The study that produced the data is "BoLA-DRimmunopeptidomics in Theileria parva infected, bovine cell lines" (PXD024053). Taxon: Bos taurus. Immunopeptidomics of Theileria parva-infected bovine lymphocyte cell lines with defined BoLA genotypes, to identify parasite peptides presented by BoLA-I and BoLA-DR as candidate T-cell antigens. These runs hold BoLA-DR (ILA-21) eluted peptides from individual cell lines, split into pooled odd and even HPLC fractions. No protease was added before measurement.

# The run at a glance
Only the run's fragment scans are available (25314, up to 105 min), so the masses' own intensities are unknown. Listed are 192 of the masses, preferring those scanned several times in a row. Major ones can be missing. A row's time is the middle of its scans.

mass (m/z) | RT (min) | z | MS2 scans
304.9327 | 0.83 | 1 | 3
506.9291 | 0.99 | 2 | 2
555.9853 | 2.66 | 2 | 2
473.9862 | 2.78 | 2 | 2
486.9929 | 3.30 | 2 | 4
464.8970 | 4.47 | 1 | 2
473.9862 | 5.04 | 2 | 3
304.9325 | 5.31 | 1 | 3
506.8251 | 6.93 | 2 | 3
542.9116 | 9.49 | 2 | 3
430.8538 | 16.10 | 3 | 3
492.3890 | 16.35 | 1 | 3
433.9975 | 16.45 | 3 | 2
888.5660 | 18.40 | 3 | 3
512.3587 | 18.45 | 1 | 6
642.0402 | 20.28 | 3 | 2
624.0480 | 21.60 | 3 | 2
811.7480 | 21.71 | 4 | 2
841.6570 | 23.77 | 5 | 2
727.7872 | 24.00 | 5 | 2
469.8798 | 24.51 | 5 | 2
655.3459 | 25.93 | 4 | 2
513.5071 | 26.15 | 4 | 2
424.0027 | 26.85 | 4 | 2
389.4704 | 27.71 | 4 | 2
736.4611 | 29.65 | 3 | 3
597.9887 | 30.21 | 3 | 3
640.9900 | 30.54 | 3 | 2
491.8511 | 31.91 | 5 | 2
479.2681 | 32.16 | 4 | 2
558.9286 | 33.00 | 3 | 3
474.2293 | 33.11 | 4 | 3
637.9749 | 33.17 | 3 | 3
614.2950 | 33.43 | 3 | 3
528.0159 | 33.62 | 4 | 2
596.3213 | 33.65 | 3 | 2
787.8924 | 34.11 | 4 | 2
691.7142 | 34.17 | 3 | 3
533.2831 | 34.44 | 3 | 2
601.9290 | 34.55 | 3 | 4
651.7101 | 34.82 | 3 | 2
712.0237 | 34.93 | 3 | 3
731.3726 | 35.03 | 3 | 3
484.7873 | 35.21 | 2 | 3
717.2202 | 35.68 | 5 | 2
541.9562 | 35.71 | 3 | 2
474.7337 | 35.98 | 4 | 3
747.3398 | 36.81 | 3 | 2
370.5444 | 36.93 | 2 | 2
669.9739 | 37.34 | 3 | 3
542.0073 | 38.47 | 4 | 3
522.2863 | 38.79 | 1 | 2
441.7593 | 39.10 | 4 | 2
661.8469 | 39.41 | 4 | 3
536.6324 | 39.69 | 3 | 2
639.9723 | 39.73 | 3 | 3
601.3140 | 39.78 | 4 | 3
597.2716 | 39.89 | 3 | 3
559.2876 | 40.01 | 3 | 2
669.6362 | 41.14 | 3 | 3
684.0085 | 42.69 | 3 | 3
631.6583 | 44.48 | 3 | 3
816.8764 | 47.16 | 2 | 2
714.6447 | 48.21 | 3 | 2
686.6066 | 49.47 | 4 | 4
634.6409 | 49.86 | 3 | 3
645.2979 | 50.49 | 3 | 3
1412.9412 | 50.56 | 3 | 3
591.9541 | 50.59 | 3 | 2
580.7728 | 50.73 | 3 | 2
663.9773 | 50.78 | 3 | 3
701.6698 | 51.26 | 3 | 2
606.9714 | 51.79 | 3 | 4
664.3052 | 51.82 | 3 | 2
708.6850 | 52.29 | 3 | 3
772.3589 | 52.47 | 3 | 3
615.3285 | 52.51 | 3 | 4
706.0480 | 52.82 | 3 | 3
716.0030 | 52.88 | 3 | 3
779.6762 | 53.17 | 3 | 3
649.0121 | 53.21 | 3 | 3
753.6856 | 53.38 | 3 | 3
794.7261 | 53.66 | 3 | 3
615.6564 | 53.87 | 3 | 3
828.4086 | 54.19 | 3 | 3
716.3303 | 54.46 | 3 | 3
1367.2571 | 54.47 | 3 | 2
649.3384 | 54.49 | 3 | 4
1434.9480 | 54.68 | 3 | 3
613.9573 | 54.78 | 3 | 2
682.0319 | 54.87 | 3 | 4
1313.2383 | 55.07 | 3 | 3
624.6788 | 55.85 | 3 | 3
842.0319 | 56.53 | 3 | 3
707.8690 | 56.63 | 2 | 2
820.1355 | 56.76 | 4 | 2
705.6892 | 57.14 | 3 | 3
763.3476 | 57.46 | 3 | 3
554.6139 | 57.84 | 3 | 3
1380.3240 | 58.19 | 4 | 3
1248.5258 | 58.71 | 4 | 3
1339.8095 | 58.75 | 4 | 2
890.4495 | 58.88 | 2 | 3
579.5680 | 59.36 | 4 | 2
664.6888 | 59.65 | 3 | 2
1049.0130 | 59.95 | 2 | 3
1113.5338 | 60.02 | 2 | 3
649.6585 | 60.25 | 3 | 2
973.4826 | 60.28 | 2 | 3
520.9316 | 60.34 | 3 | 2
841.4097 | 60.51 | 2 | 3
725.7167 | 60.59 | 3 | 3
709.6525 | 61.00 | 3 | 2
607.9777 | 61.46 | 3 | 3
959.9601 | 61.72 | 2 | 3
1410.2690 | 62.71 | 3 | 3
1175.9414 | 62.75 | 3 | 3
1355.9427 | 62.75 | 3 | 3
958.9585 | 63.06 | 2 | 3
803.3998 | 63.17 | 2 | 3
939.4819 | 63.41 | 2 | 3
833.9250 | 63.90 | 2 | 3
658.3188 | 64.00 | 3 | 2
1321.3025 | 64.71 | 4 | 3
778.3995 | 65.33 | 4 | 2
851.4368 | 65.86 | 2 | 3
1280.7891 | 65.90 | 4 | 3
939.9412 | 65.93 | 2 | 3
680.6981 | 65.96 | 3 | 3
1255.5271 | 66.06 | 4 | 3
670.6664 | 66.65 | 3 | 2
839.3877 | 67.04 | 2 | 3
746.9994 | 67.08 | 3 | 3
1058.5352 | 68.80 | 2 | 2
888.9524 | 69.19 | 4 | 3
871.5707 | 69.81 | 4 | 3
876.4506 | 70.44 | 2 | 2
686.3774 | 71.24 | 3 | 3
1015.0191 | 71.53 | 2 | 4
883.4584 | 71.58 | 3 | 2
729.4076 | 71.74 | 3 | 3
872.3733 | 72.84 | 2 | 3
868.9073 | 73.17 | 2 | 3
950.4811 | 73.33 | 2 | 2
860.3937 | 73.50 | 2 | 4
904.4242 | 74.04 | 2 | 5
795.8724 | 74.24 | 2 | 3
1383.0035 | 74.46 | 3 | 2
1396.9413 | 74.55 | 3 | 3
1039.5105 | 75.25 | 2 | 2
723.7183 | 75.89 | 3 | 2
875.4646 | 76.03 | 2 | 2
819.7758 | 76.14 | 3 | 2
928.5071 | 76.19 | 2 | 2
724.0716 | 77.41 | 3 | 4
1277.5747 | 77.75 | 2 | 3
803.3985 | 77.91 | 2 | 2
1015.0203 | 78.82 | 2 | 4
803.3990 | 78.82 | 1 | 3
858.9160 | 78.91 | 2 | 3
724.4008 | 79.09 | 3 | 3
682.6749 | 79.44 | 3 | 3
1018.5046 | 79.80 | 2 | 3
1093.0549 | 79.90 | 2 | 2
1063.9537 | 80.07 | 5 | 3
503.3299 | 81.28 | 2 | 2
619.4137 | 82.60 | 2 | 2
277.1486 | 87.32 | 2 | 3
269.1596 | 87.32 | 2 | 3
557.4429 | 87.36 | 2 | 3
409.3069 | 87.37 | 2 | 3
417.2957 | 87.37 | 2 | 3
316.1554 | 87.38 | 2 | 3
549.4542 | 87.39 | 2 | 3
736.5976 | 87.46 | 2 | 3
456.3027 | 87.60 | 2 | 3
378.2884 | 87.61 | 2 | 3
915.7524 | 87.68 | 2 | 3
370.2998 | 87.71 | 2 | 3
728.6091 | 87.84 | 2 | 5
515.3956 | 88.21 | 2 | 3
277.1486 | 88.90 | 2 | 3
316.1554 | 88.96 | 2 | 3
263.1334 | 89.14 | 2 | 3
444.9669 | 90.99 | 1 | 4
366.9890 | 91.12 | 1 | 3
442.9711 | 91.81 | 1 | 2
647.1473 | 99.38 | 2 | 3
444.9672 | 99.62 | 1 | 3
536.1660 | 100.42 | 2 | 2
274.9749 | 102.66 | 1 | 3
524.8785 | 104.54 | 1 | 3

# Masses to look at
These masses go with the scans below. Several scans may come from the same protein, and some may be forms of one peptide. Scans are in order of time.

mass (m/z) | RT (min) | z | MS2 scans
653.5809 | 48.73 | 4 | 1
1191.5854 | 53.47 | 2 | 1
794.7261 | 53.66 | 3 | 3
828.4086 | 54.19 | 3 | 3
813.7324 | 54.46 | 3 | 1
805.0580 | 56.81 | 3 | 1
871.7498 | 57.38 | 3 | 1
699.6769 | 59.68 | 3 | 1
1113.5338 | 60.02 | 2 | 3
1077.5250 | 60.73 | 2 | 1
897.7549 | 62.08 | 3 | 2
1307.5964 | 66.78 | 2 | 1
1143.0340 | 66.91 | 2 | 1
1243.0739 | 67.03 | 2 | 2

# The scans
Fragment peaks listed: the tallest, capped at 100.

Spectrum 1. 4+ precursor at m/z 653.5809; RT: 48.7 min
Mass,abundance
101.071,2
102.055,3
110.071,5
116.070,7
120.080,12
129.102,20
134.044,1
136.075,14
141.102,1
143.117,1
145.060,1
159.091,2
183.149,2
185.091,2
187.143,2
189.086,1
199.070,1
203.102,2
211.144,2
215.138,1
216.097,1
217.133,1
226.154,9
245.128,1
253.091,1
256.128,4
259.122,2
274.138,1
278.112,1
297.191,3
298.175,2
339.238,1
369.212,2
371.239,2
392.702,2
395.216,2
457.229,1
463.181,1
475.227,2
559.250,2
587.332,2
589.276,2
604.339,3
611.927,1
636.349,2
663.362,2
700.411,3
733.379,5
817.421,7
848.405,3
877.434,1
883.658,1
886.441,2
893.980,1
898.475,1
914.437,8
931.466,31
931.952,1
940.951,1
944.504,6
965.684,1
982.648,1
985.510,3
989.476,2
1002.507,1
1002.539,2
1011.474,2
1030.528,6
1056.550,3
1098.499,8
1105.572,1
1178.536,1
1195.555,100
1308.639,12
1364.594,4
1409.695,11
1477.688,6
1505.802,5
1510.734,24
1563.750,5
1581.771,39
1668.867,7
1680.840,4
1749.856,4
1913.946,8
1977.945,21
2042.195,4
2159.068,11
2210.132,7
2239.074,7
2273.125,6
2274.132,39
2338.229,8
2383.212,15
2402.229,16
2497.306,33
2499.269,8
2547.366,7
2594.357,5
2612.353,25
Matches:
1. FPKPPSYNVATTLPSYDEAERTK | firm
Ion assignments: E immonium 102.055 | y2-NH3++ 116.070 | F immonium 120.080 | y1-H2O 129.102 | Y immonium 136.075 | internal-LP-CO 183.149 | internal-PS 185.091 | internal-TL-CO 187.143 | internal-TT 203.102 | internal-LP 211.144 | internal-TL 215.138 | a2 217.133 | internal-PK 226.154 | b2 245.128 | internal-ATT-H2O 256.128 | internal-ATT 274.138 | internal-YN 278.112 | internal-LPS 298.175 | b8-H2O++ 457.229 | internal-PSYD 463.181 | internal-PPSYN 559.250 | y10-H2O++ 589.276 | y5 604.339 | b6-H2O 636.349 | y6 733.379 | b7 817.421 | y7 848.405 | b8-NH3 914.437 | b8 931.466 | a9 1002.539 | y8 1011.474 | b9 1030.528 | y9 1098.499 | y10-NH3 1178.536 | y10 1195.555 | y11 1308.639 | y12 1409.695 | y13 1510.734 | y14-H2O 1563.750 | y14 1581.771 | y15 1680.840 | y20 2239.074

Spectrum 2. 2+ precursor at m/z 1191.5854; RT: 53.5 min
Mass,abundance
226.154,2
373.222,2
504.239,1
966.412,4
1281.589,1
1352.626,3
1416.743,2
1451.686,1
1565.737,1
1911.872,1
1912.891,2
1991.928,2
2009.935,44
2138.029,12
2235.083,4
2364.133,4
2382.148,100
Against scan 1, this peptide measures about 229.14 Da lighter. Shifted by that mass: that scan's y6 to 504.239 (y4 here), y10 to 966.412 (y8 here), y13 to 1281.589 (y11 here), y14 to 1352.626 (y12 here), y15 to 1451.686 (y13 here).
Matches:
1. FPKPPSYNVATTLPSYDEAER | firm
Ion assignments: internal-PK 226.154 | b3 373.222 | y4 504.239 | y8 966.412 | y11 1281.589 | y12 1352.626 | b13 1416.743 | y13 1451.686 | y14 1565.737 | y17 1912.891 | y18-H2O 1991.928 | y18 2009.935 | y19 2138.029 | y20 2235.083 | precursor 2382.148

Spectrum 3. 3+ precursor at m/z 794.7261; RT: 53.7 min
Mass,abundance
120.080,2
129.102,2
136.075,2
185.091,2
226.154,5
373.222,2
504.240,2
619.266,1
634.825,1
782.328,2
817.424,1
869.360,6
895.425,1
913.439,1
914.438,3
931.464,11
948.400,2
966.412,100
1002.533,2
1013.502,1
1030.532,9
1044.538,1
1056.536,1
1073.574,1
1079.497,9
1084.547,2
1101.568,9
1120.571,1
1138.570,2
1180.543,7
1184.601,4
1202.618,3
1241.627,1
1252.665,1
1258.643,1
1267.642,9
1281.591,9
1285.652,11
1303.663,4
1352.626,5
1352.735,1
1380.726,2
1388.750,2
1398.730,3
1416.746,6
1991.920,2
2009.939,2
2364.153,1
Same neutral mass as scan 2, in a different charge state and at about the same time. Recurring here: scan 2's b3, b13, y4, y8, y11, y12 and y18.
Matches:
1. FPKPPSYNVATTLPSYDEAER | firm
Ion assignments: F immonium 120.080 | Y immonium 136.075 | internal-PS 185.091 | internal-PK 226.154 | b3 373.222 | y4 504.240 | y5 619.266 | y6 782.328 | b7 817.424 | y7 869.360 | b8-NH3 914.438 | b8 931.464 | y8-H2O 948.400 | y8 966.412 | a9 1002.533 | b9-NH3 1013.502 | b9 1030.532 | a10 1073.574 | y9 1079.497 | b10-NH3 1084.547 | b10 1101.568 | y10 1180.543 | b11-H2O 1184.601 | b11 1202.618 | y11 1281.591 | b12-H2O 1285.652 | b12 1303.663 | y12 1352.626 | a13 1388.750 | b13-H2O 1398.730 | b13 1416.746 | y18-H2O 1991.920 | y18 2009.939

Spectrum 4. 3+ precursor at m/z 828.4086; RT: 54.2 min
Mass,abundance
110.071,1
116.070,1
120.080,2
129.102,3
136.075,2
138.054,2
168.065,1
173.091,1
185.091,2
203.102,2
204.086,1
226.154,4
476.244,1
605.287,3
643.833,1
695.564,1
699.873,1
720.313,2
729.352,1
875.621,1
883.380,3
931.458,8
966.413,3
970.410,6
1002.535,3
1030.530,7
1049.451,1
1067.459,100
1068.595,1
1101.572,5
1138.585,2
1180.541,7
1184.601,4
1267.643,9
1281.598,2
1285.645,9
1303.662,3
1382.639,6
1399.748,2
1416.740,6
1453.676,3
Relative to scan 3, the neutral mass is about 101.05 Da heavier. Recurring here: scan 3's b8, b9, b10, b12 and b13. Moved by the same mass: scan 3's y4 to 605.287 (y5 here), y5 to 720.313 (y6 here), y6 to 883.380 (y7 here), y7 to 970.410 (y8 here), y8 to 1067.459 (y9 here).
Matches:
1. FPKPPSYNVATTLPSYDEAERT | firm
Ion assignments: F immonium 120.080 | Y immonium 136.075 | internal-AT 173.091 | internal-PS 185.091 | internal-TT 203.102 | internal-PK 226.154 | y4 476.244 | y5 605.287 | b13-H2O++ 699.873 | y6 720.313 | y7 883.380 | b8 931.458 | y8 970.410 | a9 1002.535 | b9 1030.530 | y9-H2O 1049.451 | y9 1067.459 | b10 1101.572 | y10 1180.541 | b11-H2O 1184.601 | y11 1281.598 | b12-H2O 1285.645 | b12 1303.662 | y12 1382.639 | b13 1416.740 | y13 1453.676

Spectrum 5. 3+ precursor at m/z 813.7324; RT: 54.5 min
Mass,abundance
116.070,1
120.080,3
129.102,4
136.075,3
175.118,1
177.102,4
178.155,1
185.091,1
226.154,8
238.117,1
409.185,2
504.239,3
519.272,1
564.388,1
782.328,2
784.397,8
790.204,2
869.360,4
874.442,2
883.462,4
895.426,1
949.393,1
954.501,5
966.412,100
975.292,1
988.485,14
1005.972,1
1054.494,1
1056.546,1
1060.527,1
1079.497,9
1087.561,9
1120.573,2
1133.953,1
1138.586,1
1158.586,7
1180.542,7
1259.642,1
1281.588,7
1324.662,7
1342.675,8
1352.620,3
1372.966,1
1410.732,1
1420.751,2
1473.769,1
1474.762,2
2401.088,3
Relative to scan 3, the neutral mass is about 57.02 Da heavier. Recurring here: scan 3's y4, y6, y7, y8, y9, y10, y11 and y12. Shifted by that mass: that scan's b7 to 874.442 (b8 here), b8 to 988.485 (b9 here), b9 to 1087.561 (b10 here), b10 to 1158.586 (b11 here), b11 to 1259.642 (b12 here).
Matches:
1. GFPKPPSYNVATTLPSYDEAER | firm
Ion assignments: F immonium 120.080 | Y immonium 136.075 | y1 175.118 | a2 177.102 | internal-PS 185.091 | internal-PK 226.154 | y4 504.239 | y6 782.328 | y7 869.360 | b8 874.442 | y8-NH3 949.393 | y8 966.412 | b9 988.485 | y9 1079.497 | b10 1087.561 | b11 1158.586 | y10 1180.542 | b12 1259.642 | y11 1281.588 | b13-H2O 1342.675 | y12 1352.620 | b14 1473.769 | b14 13C 1474.762

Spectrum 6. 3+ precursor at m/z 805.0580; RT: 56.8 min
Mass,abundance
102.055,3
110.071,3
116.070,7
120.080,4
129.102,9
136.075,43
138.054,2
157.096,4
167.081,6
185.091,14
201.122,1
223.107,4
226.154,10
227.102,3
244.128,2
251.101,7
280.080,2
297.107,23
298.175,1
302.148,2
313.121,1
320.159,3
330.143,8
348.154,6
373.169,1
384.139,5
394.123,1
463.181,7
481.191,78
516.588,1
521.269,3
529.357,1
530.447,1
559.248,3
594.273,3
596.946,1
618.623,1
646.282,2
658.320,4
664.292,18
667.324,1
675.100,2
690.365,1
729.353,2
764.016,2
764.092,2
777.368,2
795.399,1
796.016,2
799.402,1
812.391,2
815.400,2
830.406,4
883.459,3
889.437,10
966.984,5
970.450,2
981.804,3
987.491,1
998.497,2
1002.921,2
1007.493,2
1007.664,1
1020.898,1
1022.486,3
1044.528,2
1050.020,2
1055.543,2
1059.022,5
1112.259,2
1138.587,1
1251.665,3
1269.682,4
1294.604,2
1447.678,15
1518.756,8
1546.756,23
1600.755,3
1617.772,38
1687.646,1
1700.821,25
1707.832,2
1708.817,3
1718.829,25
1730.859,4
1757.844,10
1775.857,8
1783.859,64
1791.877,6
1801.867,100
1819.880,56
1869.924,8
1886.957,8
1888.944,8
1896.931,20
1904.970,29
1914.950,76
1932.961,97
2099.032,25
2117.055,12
Matches:
1. KDESGFPKPPSYNVATTLPSYD | firm
Ion assignments: E immonium 102.055 | F immonium 120.080 | Y immonium 136.075 | internal-PS-CO 157.096 | internal-PS-H2O 167.081 | internal-PS 185.091 | internal-SY-CO 223.107 | internal-PK 226.154 | b2-NH3 227.102 | b2 244.128 | internal-SY 251.101 | y2 297.107 | internal-LPS 298.175 | internal-GFP 302.148 | internal-PSY-H2O 330.143 | internal-PSY 348.154 | b3 373.169 | y3 384.139 | y4-H2O 463.181 | y4 481.191 | internal-PPSYN 559.248 | y5 594.273 | b6-H2O 646.282 | b12-H2O++ 658.320 | b6 664.292 | b12++ 667.324 | b8 889.437 | b18++ 966.984 | b20-H2O++ 1050.020 | b20++ 1059.022 | b13 1447.678 | a14 1518.756 | b14 1546.756 | b15-NH3 1600.755 | b15 1617.772 | b16-H2O 1700.821 | b16 1718.829 | a17 1791.877 | b17-H2O 1801.867 | b17 1819.880 | y17 1896.931 | a18 1904.970 | b18-H2O 1914.950 | b18 1932.961 | b20-H2O 2099.032 | b20 2117.055

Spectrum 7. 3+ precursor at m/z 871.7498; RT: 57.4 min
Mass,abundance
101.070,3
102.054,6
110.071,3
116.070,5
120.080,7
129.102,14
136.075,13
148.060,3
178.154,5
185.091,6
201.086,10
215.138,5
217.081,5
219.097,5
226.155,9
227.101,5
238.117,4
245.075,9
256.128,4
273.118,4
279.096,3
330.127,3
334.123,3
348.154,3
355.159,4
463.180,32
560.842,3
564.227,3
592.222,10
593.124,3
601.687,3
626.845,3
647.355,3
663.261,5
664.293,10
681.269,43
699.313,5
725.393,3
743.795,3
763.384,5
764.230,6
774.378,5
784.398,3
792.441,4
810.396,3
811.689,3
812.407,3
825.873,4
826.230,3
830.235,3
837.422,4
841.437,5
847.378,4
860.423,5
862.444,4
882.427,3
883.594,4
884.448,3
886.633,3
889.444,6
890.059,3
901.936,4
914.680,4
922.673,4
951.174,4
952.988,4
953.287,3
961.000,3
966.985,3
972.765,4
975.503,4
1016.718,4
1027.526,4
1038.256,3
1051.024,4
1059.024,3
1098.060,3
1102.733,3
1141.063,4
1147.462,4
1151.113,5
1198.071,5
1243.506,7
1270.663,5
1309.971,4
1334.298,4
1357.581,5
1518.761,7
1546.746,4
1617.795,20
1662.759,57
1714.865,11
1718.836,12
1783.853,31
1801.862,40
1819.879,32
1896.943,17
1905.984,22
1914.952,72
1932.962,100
Relative to scan 6, this peptide measures about 200.08 Da heavier. Recurring here: scan 6's b8, b14, b15, b16, b17, b18, b18++ and b20++. Shifted by that mass: scan 6's y4 to 681.269 (y6 here).
Matches:
1. KDESGFPKPPSYNVATTLPSYDEA | good
Ion assignments: E immonium 102.054 | F immonium 120.080 | Y immonium 136.075 | internal-PS 185.091 | y2-H2O 201.086 | internal-TL 215.138 | internal-ES 217.081 | y2 219.097 | internal-PK 226.155 | b2-NH3 227.101 | internal-DE 245.075 | internal-YD 279.096 | y3 334.123 | internal-PSY 348.154 | b3-H2O 355.159 | internal-PSYD 463.180 | internal-PSYDE 592.222 | y6-H2O 663.261 | b6 664.293 | y6 681.269 | b8 889.444 | b17-NH3++ 901.936 | b18++ 966.985 | b20++ 1059.024 | b22++ 1198.071 | a14 1518.761 | b14 1546.746 | b15 1617.795 | b16 1718.836 | b17-H2O 1801.862 | b17 1819.879 | b18-H2O 1914.952 | b18 1932.962

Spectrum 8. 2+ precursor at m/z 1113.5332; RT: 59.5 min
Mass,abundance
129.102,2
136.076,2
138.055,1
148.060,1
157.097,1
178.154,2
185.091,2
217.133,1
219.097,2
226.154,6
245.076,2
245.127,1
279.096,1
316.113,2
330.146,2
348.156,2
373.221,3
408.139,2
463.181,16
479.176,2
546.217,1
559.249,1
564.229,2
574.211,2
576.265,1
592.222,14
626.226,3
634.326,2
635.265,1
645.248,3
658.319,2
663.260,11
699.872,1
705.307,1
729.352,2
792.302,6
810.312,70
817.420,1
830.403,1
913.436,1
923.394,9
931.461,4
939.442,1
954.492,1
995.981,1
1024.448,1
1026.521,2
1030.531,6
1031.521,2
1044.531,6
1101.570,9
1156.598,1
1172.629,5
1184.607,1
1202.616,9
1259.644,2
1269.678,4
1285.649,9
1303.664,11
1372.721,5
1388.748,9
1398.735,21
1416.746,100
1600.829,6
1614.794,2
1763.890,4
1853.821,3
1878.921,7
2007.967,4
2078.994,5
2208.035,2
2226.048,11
Relative to scan 2, the neutral mass is about 156.10 Da lighter. Shared peaks include scan 2's b3 and b13. Moved by the same mass: that scan's y8 to 810.312 (y7 here), y18 to 1853.821 (y17 here).
Matches:
1. FPKPPSYNVATTLPSYDEAE | firm
Ion assignments: Y immonium 136.076 | y1 148.060 | internal-PS-CO 157.097 | internal-PS 185.091 | a2 217.133 | y2 219.097 | internal-PK 226.154 | internal-DE 245.076 | b2 245.127 | internal-YD 279.096 | internal-DEA 316.113 | internal-PSY-H2O 330.146 | internal-PSY 348.156 | b3 373.221 | internal-YDE 408.139 | internal-PSYD 463.181 | internal-YDEA 479.176 | internal-PPSYN 559.249 | internal-PSYDE 592.222 | y5 626.226 | internal-PPSYNV 658.319 | internal-PSYDEA 663.260 | b13-H2O++ 699.872 | y7-H2O 792.302 | y7 810.312 | b7 817.420 | y8 923.394 | b8 931.461 | y9 1024.448 | b9 1030.531 | b10 1101.570 | b11-H2O 1184.607 | b11 1202.616 | b12-H2O 1285.649 | b12 1303.664 | a13 1388.748 | b13-H2O 1398.735 | b13 1416.746 | b15 1600.829 | b16 1763.890 | y17 1853.821 | b17 1878.921 | b18 2007.967 | b19 2078.994 | precursor 2226.048

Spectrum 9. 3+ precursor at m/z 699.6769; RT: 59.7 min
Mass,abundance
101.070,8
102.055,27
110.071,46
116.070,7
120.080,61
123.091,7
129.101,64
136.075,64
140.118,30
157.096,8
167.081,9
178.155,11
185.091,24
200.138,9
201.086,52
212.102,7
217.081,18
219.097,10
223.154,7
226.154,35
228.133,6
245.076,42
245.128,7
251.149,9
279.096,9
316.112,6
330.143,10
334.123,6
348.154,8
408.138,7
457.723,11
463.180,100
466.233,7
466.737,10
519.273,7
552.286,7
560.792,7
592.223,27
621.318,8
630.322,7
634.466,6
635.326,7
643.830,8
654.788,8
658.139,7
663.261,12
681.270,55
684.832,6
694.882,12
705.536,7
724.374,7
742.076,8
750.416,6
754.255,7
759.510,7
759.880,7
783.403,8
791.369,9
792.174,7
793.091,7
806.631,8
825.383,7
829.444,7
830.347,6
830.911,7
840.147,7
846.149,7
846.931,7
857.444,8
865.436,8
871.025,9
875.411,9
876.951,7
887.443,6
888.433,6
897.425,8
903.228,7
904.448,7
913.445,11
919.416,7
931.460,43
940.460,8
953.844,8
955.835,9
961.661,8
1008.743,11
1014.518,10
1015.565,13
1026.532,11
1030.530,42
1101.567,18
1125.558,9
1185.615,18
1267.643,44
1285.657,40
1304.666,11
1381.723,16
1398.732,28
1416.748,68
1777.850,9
Compared with scan 8, this peptide measures about 129.04 Da lighter. Recurring here: that scan's b2, b8, b9, b10 and b13. Moved by the same mass: that scan's y7 to 681.270 (y6 here).
Matches:
1. FPKPPSYNVATTLPSYDEA | good
Ion assignments: E immonium 102.055 | F immonium 120.080 | Y immonium 136.075 | y2-H2O 201.086 | y2 219.097 | b2 245.128 | y3-H2O 316.112 | internal-PSY-H2O 330.143 | y3 334.123 | internal-PSY 348.154 | internal-YDE 408.138 | b8-NH3++ 457.723 | internal-PSYD 463.180 | b8++ 466.233 | internal-PSYDE 592.223 | y6-H2O 663.261 | y6 681.270 | b8-H2O 913.445 | b8 931.460 | b9 1030.530 | b10 1101.567 | b12-H2O 1285.657 | b13-H2O 1398.732 | b13 1416.748

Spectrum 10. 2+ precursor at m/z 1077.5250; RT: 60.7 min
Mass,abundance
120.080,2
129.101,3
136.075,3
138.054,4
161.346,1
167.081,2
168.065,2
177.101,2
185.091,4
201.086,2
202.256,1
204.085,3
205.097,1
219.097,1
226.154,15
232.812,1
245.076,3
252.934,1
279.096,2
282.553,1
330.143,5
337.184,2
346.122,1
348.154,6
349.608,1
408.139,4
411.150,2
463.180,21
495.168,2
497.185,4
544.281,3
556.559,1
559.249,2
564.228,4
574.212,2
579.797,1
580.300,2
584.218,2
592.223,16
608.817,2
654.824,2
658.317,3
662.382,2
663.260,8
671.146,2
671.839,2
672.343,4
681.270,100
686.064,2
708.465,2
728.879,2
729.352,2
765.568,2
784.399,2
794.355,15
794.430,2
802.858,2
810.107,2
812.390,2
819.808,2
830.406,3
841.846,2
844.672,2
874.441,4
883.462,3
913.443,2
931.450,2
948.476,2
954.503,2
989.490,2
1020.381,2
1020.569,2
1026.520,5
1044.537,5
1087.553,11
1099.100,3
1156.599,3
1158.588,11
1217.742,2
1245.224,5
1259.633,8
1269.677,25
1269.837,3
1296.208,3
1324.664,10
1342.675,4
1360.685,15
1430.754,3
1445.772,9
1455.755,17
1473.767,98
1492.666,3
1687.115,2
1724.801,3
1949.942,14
Against scan 9, this peptide measures about 57.03 Da heavier. The peaks in common include scan 9's y2 and y6. Moved by the same mass: scan 9's b9 to 1087.553 (b10 here), b10 to 1158.588 (b11 here), b13 to 1473.767 (b14 here).
Matches:
1. GFPKPPSYNVATTLPSYDEA | firm
Ion assignments: F immonium 120.080 | Y immonium 136.075 | internal-PS-H2O 167.081 | a2 177.101 | internal-PS 185.091 | y2-H2O 201.086 | b2 205.097 | y2 219.097 | internal-PK 226.154 | internal-DE 245.076 | internal-YD 279.096 | internal-PSY-H2O 330.143 | internal-PSY 348.154 | internal-YDE 408.139 | internal-PSYD 463.180 | internal-SYDE 495.168 | y4 497.185 | b10++ 544.281 | internal-PPSYN 559.249 | b11++ 579.797 | y5 584.218 | internal-PSYDE 592.223 | internal-PPSYNV 658.317 | y6-H2O 663.260 | b13-H2O++ 671.839 | y6 681.270 | b14-NH3++ 728.879 | y7 794.355 | b8 874.441 | b10 1087.553 | b11 1158.588 | b12 1259.633 | b13-H2O 1342.675 | b13 1360.685 | a14 1445.772 | b14-H2O 1455.755 | b14 1473.767 | y16 1724.801 | y18 1949.942

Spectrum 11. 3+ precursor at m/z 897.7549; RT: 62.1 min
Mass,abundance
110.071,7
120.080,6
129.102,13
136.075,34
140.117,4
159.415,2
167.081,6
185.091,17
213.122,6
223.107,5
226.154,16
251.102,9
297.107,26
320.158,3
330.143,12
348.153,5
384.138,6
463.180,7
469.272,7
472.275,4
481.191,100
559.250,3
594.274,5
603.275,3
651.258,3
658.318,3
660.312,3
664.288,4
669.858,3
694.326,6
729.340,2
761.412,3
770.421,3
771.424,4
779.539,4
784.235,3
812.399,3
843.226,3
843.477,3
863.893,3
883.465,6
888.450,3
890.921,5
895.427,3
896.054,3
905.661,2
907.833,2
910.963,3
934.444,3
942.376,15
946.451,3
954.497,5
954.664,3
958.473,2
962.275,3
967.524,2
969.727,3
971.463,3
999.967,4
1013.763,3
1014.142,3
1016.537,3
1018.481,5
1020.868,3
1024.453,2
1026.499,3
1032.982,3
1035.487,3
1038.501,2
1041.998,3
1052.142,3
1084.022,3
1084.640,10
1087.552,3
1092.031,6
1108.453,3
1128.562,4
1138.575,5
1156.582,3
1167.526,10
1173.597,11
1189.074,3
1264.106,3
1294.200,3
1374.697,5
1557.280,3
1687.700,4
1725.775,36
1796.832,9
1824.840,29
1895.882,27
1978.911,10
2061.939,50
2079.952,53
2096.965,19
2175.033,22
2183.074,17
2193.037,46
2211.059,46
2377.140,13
Against scan 6, the neutral mass is about 278.09 Da heavier. The peaks in common include scan 6's y2, y3, y4 and y5. Moved by the same mass: scan 6's b3 to 651.258 (b5 here), b6 to 942.376 (b8 here), b8 to 1167.526 (b10 here), b13 to 1725.775 (b15 here), b14 to 1824.840 (b16 here).
Matches:
1. DYKDESGFPKPPSYNVATTLPSYD | good
Ion assignments: F immonium 120.080 | Y immonium 136.075 | internal-PS-H2O 167.081 | internal-PS 185.091 | internal-PK 226.154 | a2 251.102 | y2 297.107 | internal-PSY-H2O 330.143 | internal-PSY 348.153 | y3 384.138 | y4-H2O 463.180 | y4 481.191 | internal-PPSYN 559.250 | y5 594.274 | b5 651.258 | internal-PPSYNV 658.318 | b8 942.376 | b10 1167.526 | b22-H2O++ 1189.074 | b15 1725.775 | a16 1796.832 | b16 1824.840 | b17 1895.882 | b18-H2O 1978.911 | b19-H2O 2079.952 | b20-H2O 2193.037 | b20 2211.059 | b22-H2O 2377.140

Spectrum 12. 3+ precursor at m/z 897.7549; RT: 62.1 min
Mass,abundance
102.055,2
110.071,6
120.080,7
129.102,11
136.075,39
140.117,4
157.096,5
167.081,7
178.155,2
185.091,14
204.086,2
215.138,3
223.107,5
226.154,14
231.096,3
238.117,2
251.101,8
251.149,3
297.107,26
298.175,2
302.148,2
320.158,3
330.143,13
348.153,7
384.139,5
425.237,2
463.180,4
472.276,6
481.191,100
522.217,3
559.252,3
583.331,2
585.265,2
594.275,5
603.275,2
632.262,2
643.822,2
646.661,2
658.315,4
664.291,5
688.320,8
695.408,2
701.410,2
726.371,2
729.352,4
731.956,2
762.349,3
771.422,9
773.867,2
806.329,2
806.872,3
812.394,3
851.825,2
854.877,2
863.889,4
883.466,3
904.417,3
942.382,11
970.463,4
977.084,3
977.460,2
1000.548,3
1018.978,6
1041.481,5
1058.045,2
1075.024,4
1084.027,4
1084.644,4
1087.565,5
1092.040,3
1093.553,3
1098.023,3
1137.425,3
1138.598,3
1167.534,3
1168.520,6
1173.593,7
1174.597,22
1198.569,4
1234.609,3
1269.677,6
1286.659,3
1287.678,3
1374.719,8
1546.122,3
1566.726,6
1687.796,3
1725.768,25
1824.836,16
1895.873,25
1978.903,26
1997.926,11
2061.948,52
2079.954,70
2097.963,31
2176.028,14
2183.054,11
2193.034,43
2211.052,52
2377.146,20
The same precursor as scan 11 and at about the same time. Recurring here: scan 11's b15, b16, b17, b20, y2, y3, y4 and y5.
Matches:
1. DYKDESGFPKPPSYNVATTLPSYD | good
Ion assignments: E immonium 102.055 | F immonium 120.080 | Y immonium 136.075 | internal-PS-CO 157.096 | internal-PS-H2O 167.081 | internal-PS 185.091 | internal-TL 215.138 | internal-PK 226.154 | a2 251.101 | y2 297.107 | internal-LPS 298.175 | internal-GFP 302.148 | internal-PSY-H2O 330.143 | internal-PSY 348.153 | y3 384.139 | y4-H2O 463.180 | y4 481.191 | b4 522.217 | internal-PPSYN 559.252 | y5 594.275 | internal-PPSYNV 658.315 | b15-NH3++ 854.877 | b8 942.382 | b10 1167.534 | y22-NH3++ 1198.569 | b15 1725.768 | b16 1824.836 | b17 1895.873 | b18-H2O 1978.903 | b19-H2O 2079.954 | b19 2097.963 | a20 2183.054 | b20-H2O 2193.034 | b20 2211.052

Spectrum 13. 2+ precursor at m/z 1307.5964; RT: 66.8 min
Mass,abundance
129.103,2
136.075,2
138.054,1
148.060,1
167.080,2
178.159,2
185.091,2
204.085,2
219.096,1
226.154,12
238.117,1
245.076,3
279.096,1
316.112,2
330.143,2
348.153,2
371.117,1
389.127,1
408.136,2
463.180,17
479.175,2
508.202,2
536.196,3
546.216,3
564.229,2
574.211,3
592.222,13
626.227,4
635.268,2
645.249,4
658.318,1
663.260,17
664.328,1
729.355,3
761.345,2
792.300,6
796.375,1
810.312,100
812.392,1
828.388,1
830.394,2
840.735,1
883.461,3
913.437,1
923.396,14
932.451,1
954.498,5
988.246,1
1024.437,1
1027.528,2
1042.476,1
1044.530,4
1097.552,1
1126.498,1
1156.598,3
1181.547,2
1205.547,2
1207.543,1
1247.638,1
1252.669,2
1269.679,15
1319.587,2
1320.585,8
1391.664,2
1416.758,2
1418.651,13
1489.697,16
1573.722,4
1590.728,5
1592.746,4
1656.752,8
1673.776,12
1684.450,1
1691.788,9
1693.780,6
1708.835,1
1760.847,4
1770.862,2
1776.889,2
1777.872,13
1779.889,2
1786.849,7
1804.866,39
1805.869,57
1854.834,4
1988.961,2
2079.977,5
Against scan 8, the neutral mass is about 388.13 Da heavier. The peaks in common include that scan's y1, y2, y5, y7, y8 and y9. Moved by the same mass: scan 8's b3 to 761.345 (b7 here), b7 to 1205.547 (b11 here), b8 to 1319.587 (b12 here), b9 to 1418.651 (b13 here), b10 to 1489.697 (b14 here).
Matches:
1. DESGFPKPPSYNVATTLPSYDEAE | firm
Ion assignments: Y immonium 136.075 | y1 148.060 | internal-PS-H2O 167.080 | internal-PS 185.091 | y2 219.096 | internal-PK 226.154 | b2 245.076 | internal-YD 279.096 | internal-DEA 316.112 | internal-PSY-H2O 330.143 | internal-PSY 348.153 | b4-H2O 371.117 | b4 389.127 | internal-YDE 408.136 | internal-PSYD 463.180 | internal-YDEA 479.175 | a5 508.202 | b5 536.196 | internal-PSYDE 592.222 | y5 626.227 | internal-PPSYNV 658.318 | internal-PSYDEA 663.260 | b7 761.345 | y7-H2O 792.300 | y7 810.312 | y8 923.396 | y9 1024.437 | b10 1042.476 | b11 1205.547 | b12 1319.587 | b13 1418.651 | b14 1489.697 | b15-NH3 1573.722 | b15 1590.728 | b16-H2O 1673.776 | b16 1691.788 | b17-H2O 1786.849 | b17 1804.866 | b17 13C 1805.869 | b19 1988.961

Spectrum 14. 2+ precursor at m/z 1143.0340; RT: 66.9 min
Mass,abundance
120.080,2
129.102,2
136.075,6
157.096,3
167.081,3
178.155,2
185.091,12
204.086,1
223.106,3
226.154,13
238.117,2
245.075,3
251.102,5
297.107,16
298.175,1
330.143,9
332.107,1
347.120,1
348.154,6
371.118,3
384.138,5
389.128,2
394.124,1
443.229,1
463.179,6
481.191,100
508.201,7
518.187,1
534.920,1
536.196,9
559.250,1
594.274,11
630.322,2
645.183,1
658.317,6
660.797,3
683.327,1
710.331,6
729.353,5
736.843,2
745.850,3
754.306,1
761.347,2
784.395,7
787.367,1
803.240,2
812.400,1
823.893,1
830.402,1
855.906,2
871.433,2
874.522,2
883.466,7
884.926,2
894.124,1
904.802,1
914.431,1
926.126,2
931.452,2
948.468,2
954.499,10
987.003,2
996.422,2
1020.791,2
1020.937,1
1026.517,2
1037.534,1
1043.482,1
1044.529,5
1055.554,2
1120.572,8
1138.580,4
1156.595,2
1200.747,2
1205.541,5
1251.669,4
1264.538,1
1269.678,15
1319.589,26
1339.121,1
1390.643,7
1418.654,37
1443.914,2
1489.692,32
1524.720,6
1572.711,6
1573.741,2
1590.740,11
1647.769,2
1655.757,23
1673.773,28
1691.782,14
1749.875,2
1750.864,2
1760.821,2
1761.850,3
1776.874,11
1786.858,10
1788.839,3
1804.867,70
Compared with scan 6, the neutral mass is about 128.10 Da lighter. The peaks in common include that scan's y2, y3, y4 and y5. Moved by the same mass: that scan's b3 to 245.075 (b2 here), b6 to 536.196 (b5 here), b8 to 761.347 (b7 here), b13 to 1319.589 (b12 here), b14 to 1418.654 (b13 here).
Matches:
1. DESGFPKPPSYNVATTLPSYD | firm
Ion assignments: F immonium 120.080 | Y immonium 136.075 | internal-PS-CO 157.096 | internal-PS-H2O 167.081 | internal-PS 185.091 | internal-SY-CO 223.106 | internal-PK 226.154 | b2 245.075 | internal-SY 251.102 | y2 297.107 | internal-LPS 298.175 | internal-PSY-H2O 330.143 | b3 332.107 | internal-PSY 348.154 | b4-H2O 371.118 | y3 384.138 | b4 389.128 | y4-H2O 463.179 | y4 481.191 | a5 508.201 | b5-H2O 518.187 | b5 536.196 | internal-PPSYN 559.250 | y5 594.274 | internal-PPSYNV 658.317 | b14-NH3++ 736.843 | b7 761.347 | b15-NH3++ 787.367 | y9-H2O 948.468 | b11 1205.541 | b12 1319.589 | b13 1418.654 | b14 1489.692 | y14 1524.720 | b15-H2O 1572.711 | b15 1590.740 | b16-H2O 1673.773 | b16 1691.782 | y16 1749.875 | y16 13C 1750.864 | a17 1776.874 | b17-H2O 1786.858 | b17 1804.867

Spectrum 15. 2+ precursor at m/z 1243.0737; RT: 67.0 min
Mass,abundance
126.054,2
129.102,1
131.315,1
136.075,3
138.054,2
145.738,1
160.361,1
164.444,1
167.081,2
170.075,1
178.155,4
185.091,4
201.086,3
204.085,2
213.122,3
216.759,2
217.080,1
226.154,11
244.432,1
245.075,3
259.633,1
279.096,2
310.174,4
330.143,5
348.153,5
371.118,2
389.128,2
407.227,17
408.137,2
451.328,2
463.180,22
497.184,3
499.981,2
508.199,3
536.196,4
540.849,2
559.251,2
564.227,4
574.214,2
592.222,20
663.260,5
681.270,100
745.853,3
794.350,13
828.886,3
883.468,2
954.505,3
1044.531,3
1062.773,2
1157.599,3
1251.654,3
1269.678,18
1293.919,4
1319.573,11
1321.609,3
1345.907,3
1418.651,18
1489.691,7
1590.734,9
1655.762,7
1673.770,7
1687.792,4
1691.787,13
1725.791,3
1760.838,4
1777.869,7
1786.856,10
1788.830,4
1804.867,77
Compared with scan 7, the neutral mass is about 128.09 Da lighter. The peaks in common include scan 7's y6. Shifted by that mass: scan 7's b6 to 536.196 (b5 here), b14 to 1418.651 (b13 here), b15 to 1489.691 (b14 here), b16 to 1590.734 (b15 here), b17 to 1691.787 (b16 here).
Matches:
1. DESGFPKPPSYNVATTLPSYDEA | good
Ion assignments: Y immonium 136.075 | internal-PS-H2O 167.081 | internal-PS 185.091 | y2-H2O 201.086 | a2 217.080 | internal-PK 226.154 | b2 245.075 | internal-YD 279.096 | internal-PSY-H2O 330.143 | internal-PSY 348.153 | b4-H2O 371.118 | b4 389.128 | internal-YDE 408.137 | internal-PSYD 463.180 | y4 497.184 | a5 508.199 | b5 536.196 | internal-PPSYN 559.251 | internal-PSYDE 592.222 | y6-H2O 663.260 | y6 681.270 | y7 794.350 | b12 1319.573 | b13 1418.651 | b14 1489.691 | b15 1590.734 | b16-H2O 1673.770 | b16 1691.787 | b17-H2O 1786.856 | b17 1804.867

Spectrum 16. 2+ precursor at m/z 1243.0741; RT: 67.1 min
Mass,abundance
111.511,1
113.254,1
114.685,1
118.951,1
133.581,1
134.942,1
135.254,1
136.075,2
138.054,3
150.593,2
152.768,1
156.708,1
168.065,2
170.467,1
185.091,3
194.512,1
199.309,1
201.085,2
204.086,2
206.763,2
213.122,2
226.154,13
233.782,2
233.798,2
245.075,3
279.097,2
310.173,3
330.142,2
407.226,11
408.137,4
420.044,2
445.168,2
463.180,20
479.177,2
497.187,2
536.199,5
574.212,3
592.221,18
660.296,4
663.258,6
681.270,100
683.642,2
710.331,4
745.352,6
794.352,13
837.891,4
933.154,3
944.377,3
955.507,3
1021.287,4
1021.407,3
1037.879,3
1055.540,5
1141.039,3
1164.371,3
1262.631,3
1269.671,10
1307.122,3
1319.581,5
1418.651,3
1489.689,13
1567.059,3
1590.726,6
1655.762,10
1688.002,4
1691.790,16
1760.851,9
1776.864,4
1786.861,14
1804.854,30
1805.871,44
The same precursor as scan 15 and at about the same time. Recurring here: scan 15's b13, b14, b15, b16, b17, y4, y6 and y7.
Matches:
1. DESGFPKPPSYNVATTLPSYDEA | good
Ion assignments: Y immonium 136.075 | internal-PS 185.091 | y2-H2O 201.085 | internal-PK 226.154 | b2 245.075 | internal-YD 279.097 | internal-YDE 408.137 | internal-PSYD 463.180 | y4-H2O 479.177 | y4 497.187 | b5 536.199 | internal-PSYDE 592.221 | b12++ 660.296 | y6-H2O 663.258 | y6 681.270 | b14++ 745.352 | y7 794.352 | b16-NH3++ 837.891 | b12 1319.581 | b13 1418.651 | b14 1489.689 | b15 1590.726 | b16 1691.790 | a17 1776.864 | b17-H2O 1786.861 | b17 1804.854 | b17 13C 1805.871

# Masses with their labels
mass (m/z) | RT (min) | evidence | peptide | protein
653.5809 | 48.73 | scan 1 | FPKPPSYNVATTLPSYDEAERTK | NDFIP1
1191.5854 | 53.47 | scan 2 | FPKPPSYNVATTLPSYDEAER | NDFIP1
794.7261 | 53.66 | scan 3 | FPKPPSYNVATTLPSYDEAER | NDFIP1
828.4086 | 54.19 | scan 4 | FPKPPSYNVATTLPSYDEAERT | NDFIP1
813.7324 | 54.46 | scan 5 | GFPKPPSYNVATTLPSYDEAER | NDFIP1
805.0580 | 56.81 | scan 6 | KDESGFPKPPSYNVATTLPSYD | NDFIP1
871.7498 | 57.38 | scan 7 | KDESGFPKPPSYNVATTLPSYDEA | NDFIP1
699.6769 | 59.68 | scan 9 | FPKPPSYNVATTLPSYDEA | NDFIP1
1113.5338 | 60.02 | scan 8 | FPKPPSYNVATTLPSYDEAE | NDFIP1
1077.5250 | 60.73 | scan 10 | GFPKPPSYNVATTLPSYDEA | NDFIP1
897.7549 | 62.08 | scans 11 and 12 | DYKDESGFPKPPSYNVATTLPSYD | NDFIP1
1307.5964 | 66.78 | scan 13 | DESGFPKPPSYNVATTLPSYDEAE | NDFIP1
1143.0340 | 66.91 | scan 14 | DESGFPKPPSYNVATTLPSYD | NDFIP1
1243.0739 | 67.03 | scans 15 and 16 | DESGFPKPPSYNVATTLPSYDEA | NDFIP1

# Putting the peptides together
- Scans 1, 2, 3, 4, 5, 6, 7, 8, 9, 10, 11, 12, 13, 14, 15 and 16: 13 peptides of Nedd4 family interacting protein 1 (NDFIP1, A0A3Q1MAX3). These scans cover residues 63-92 of its 230 residues.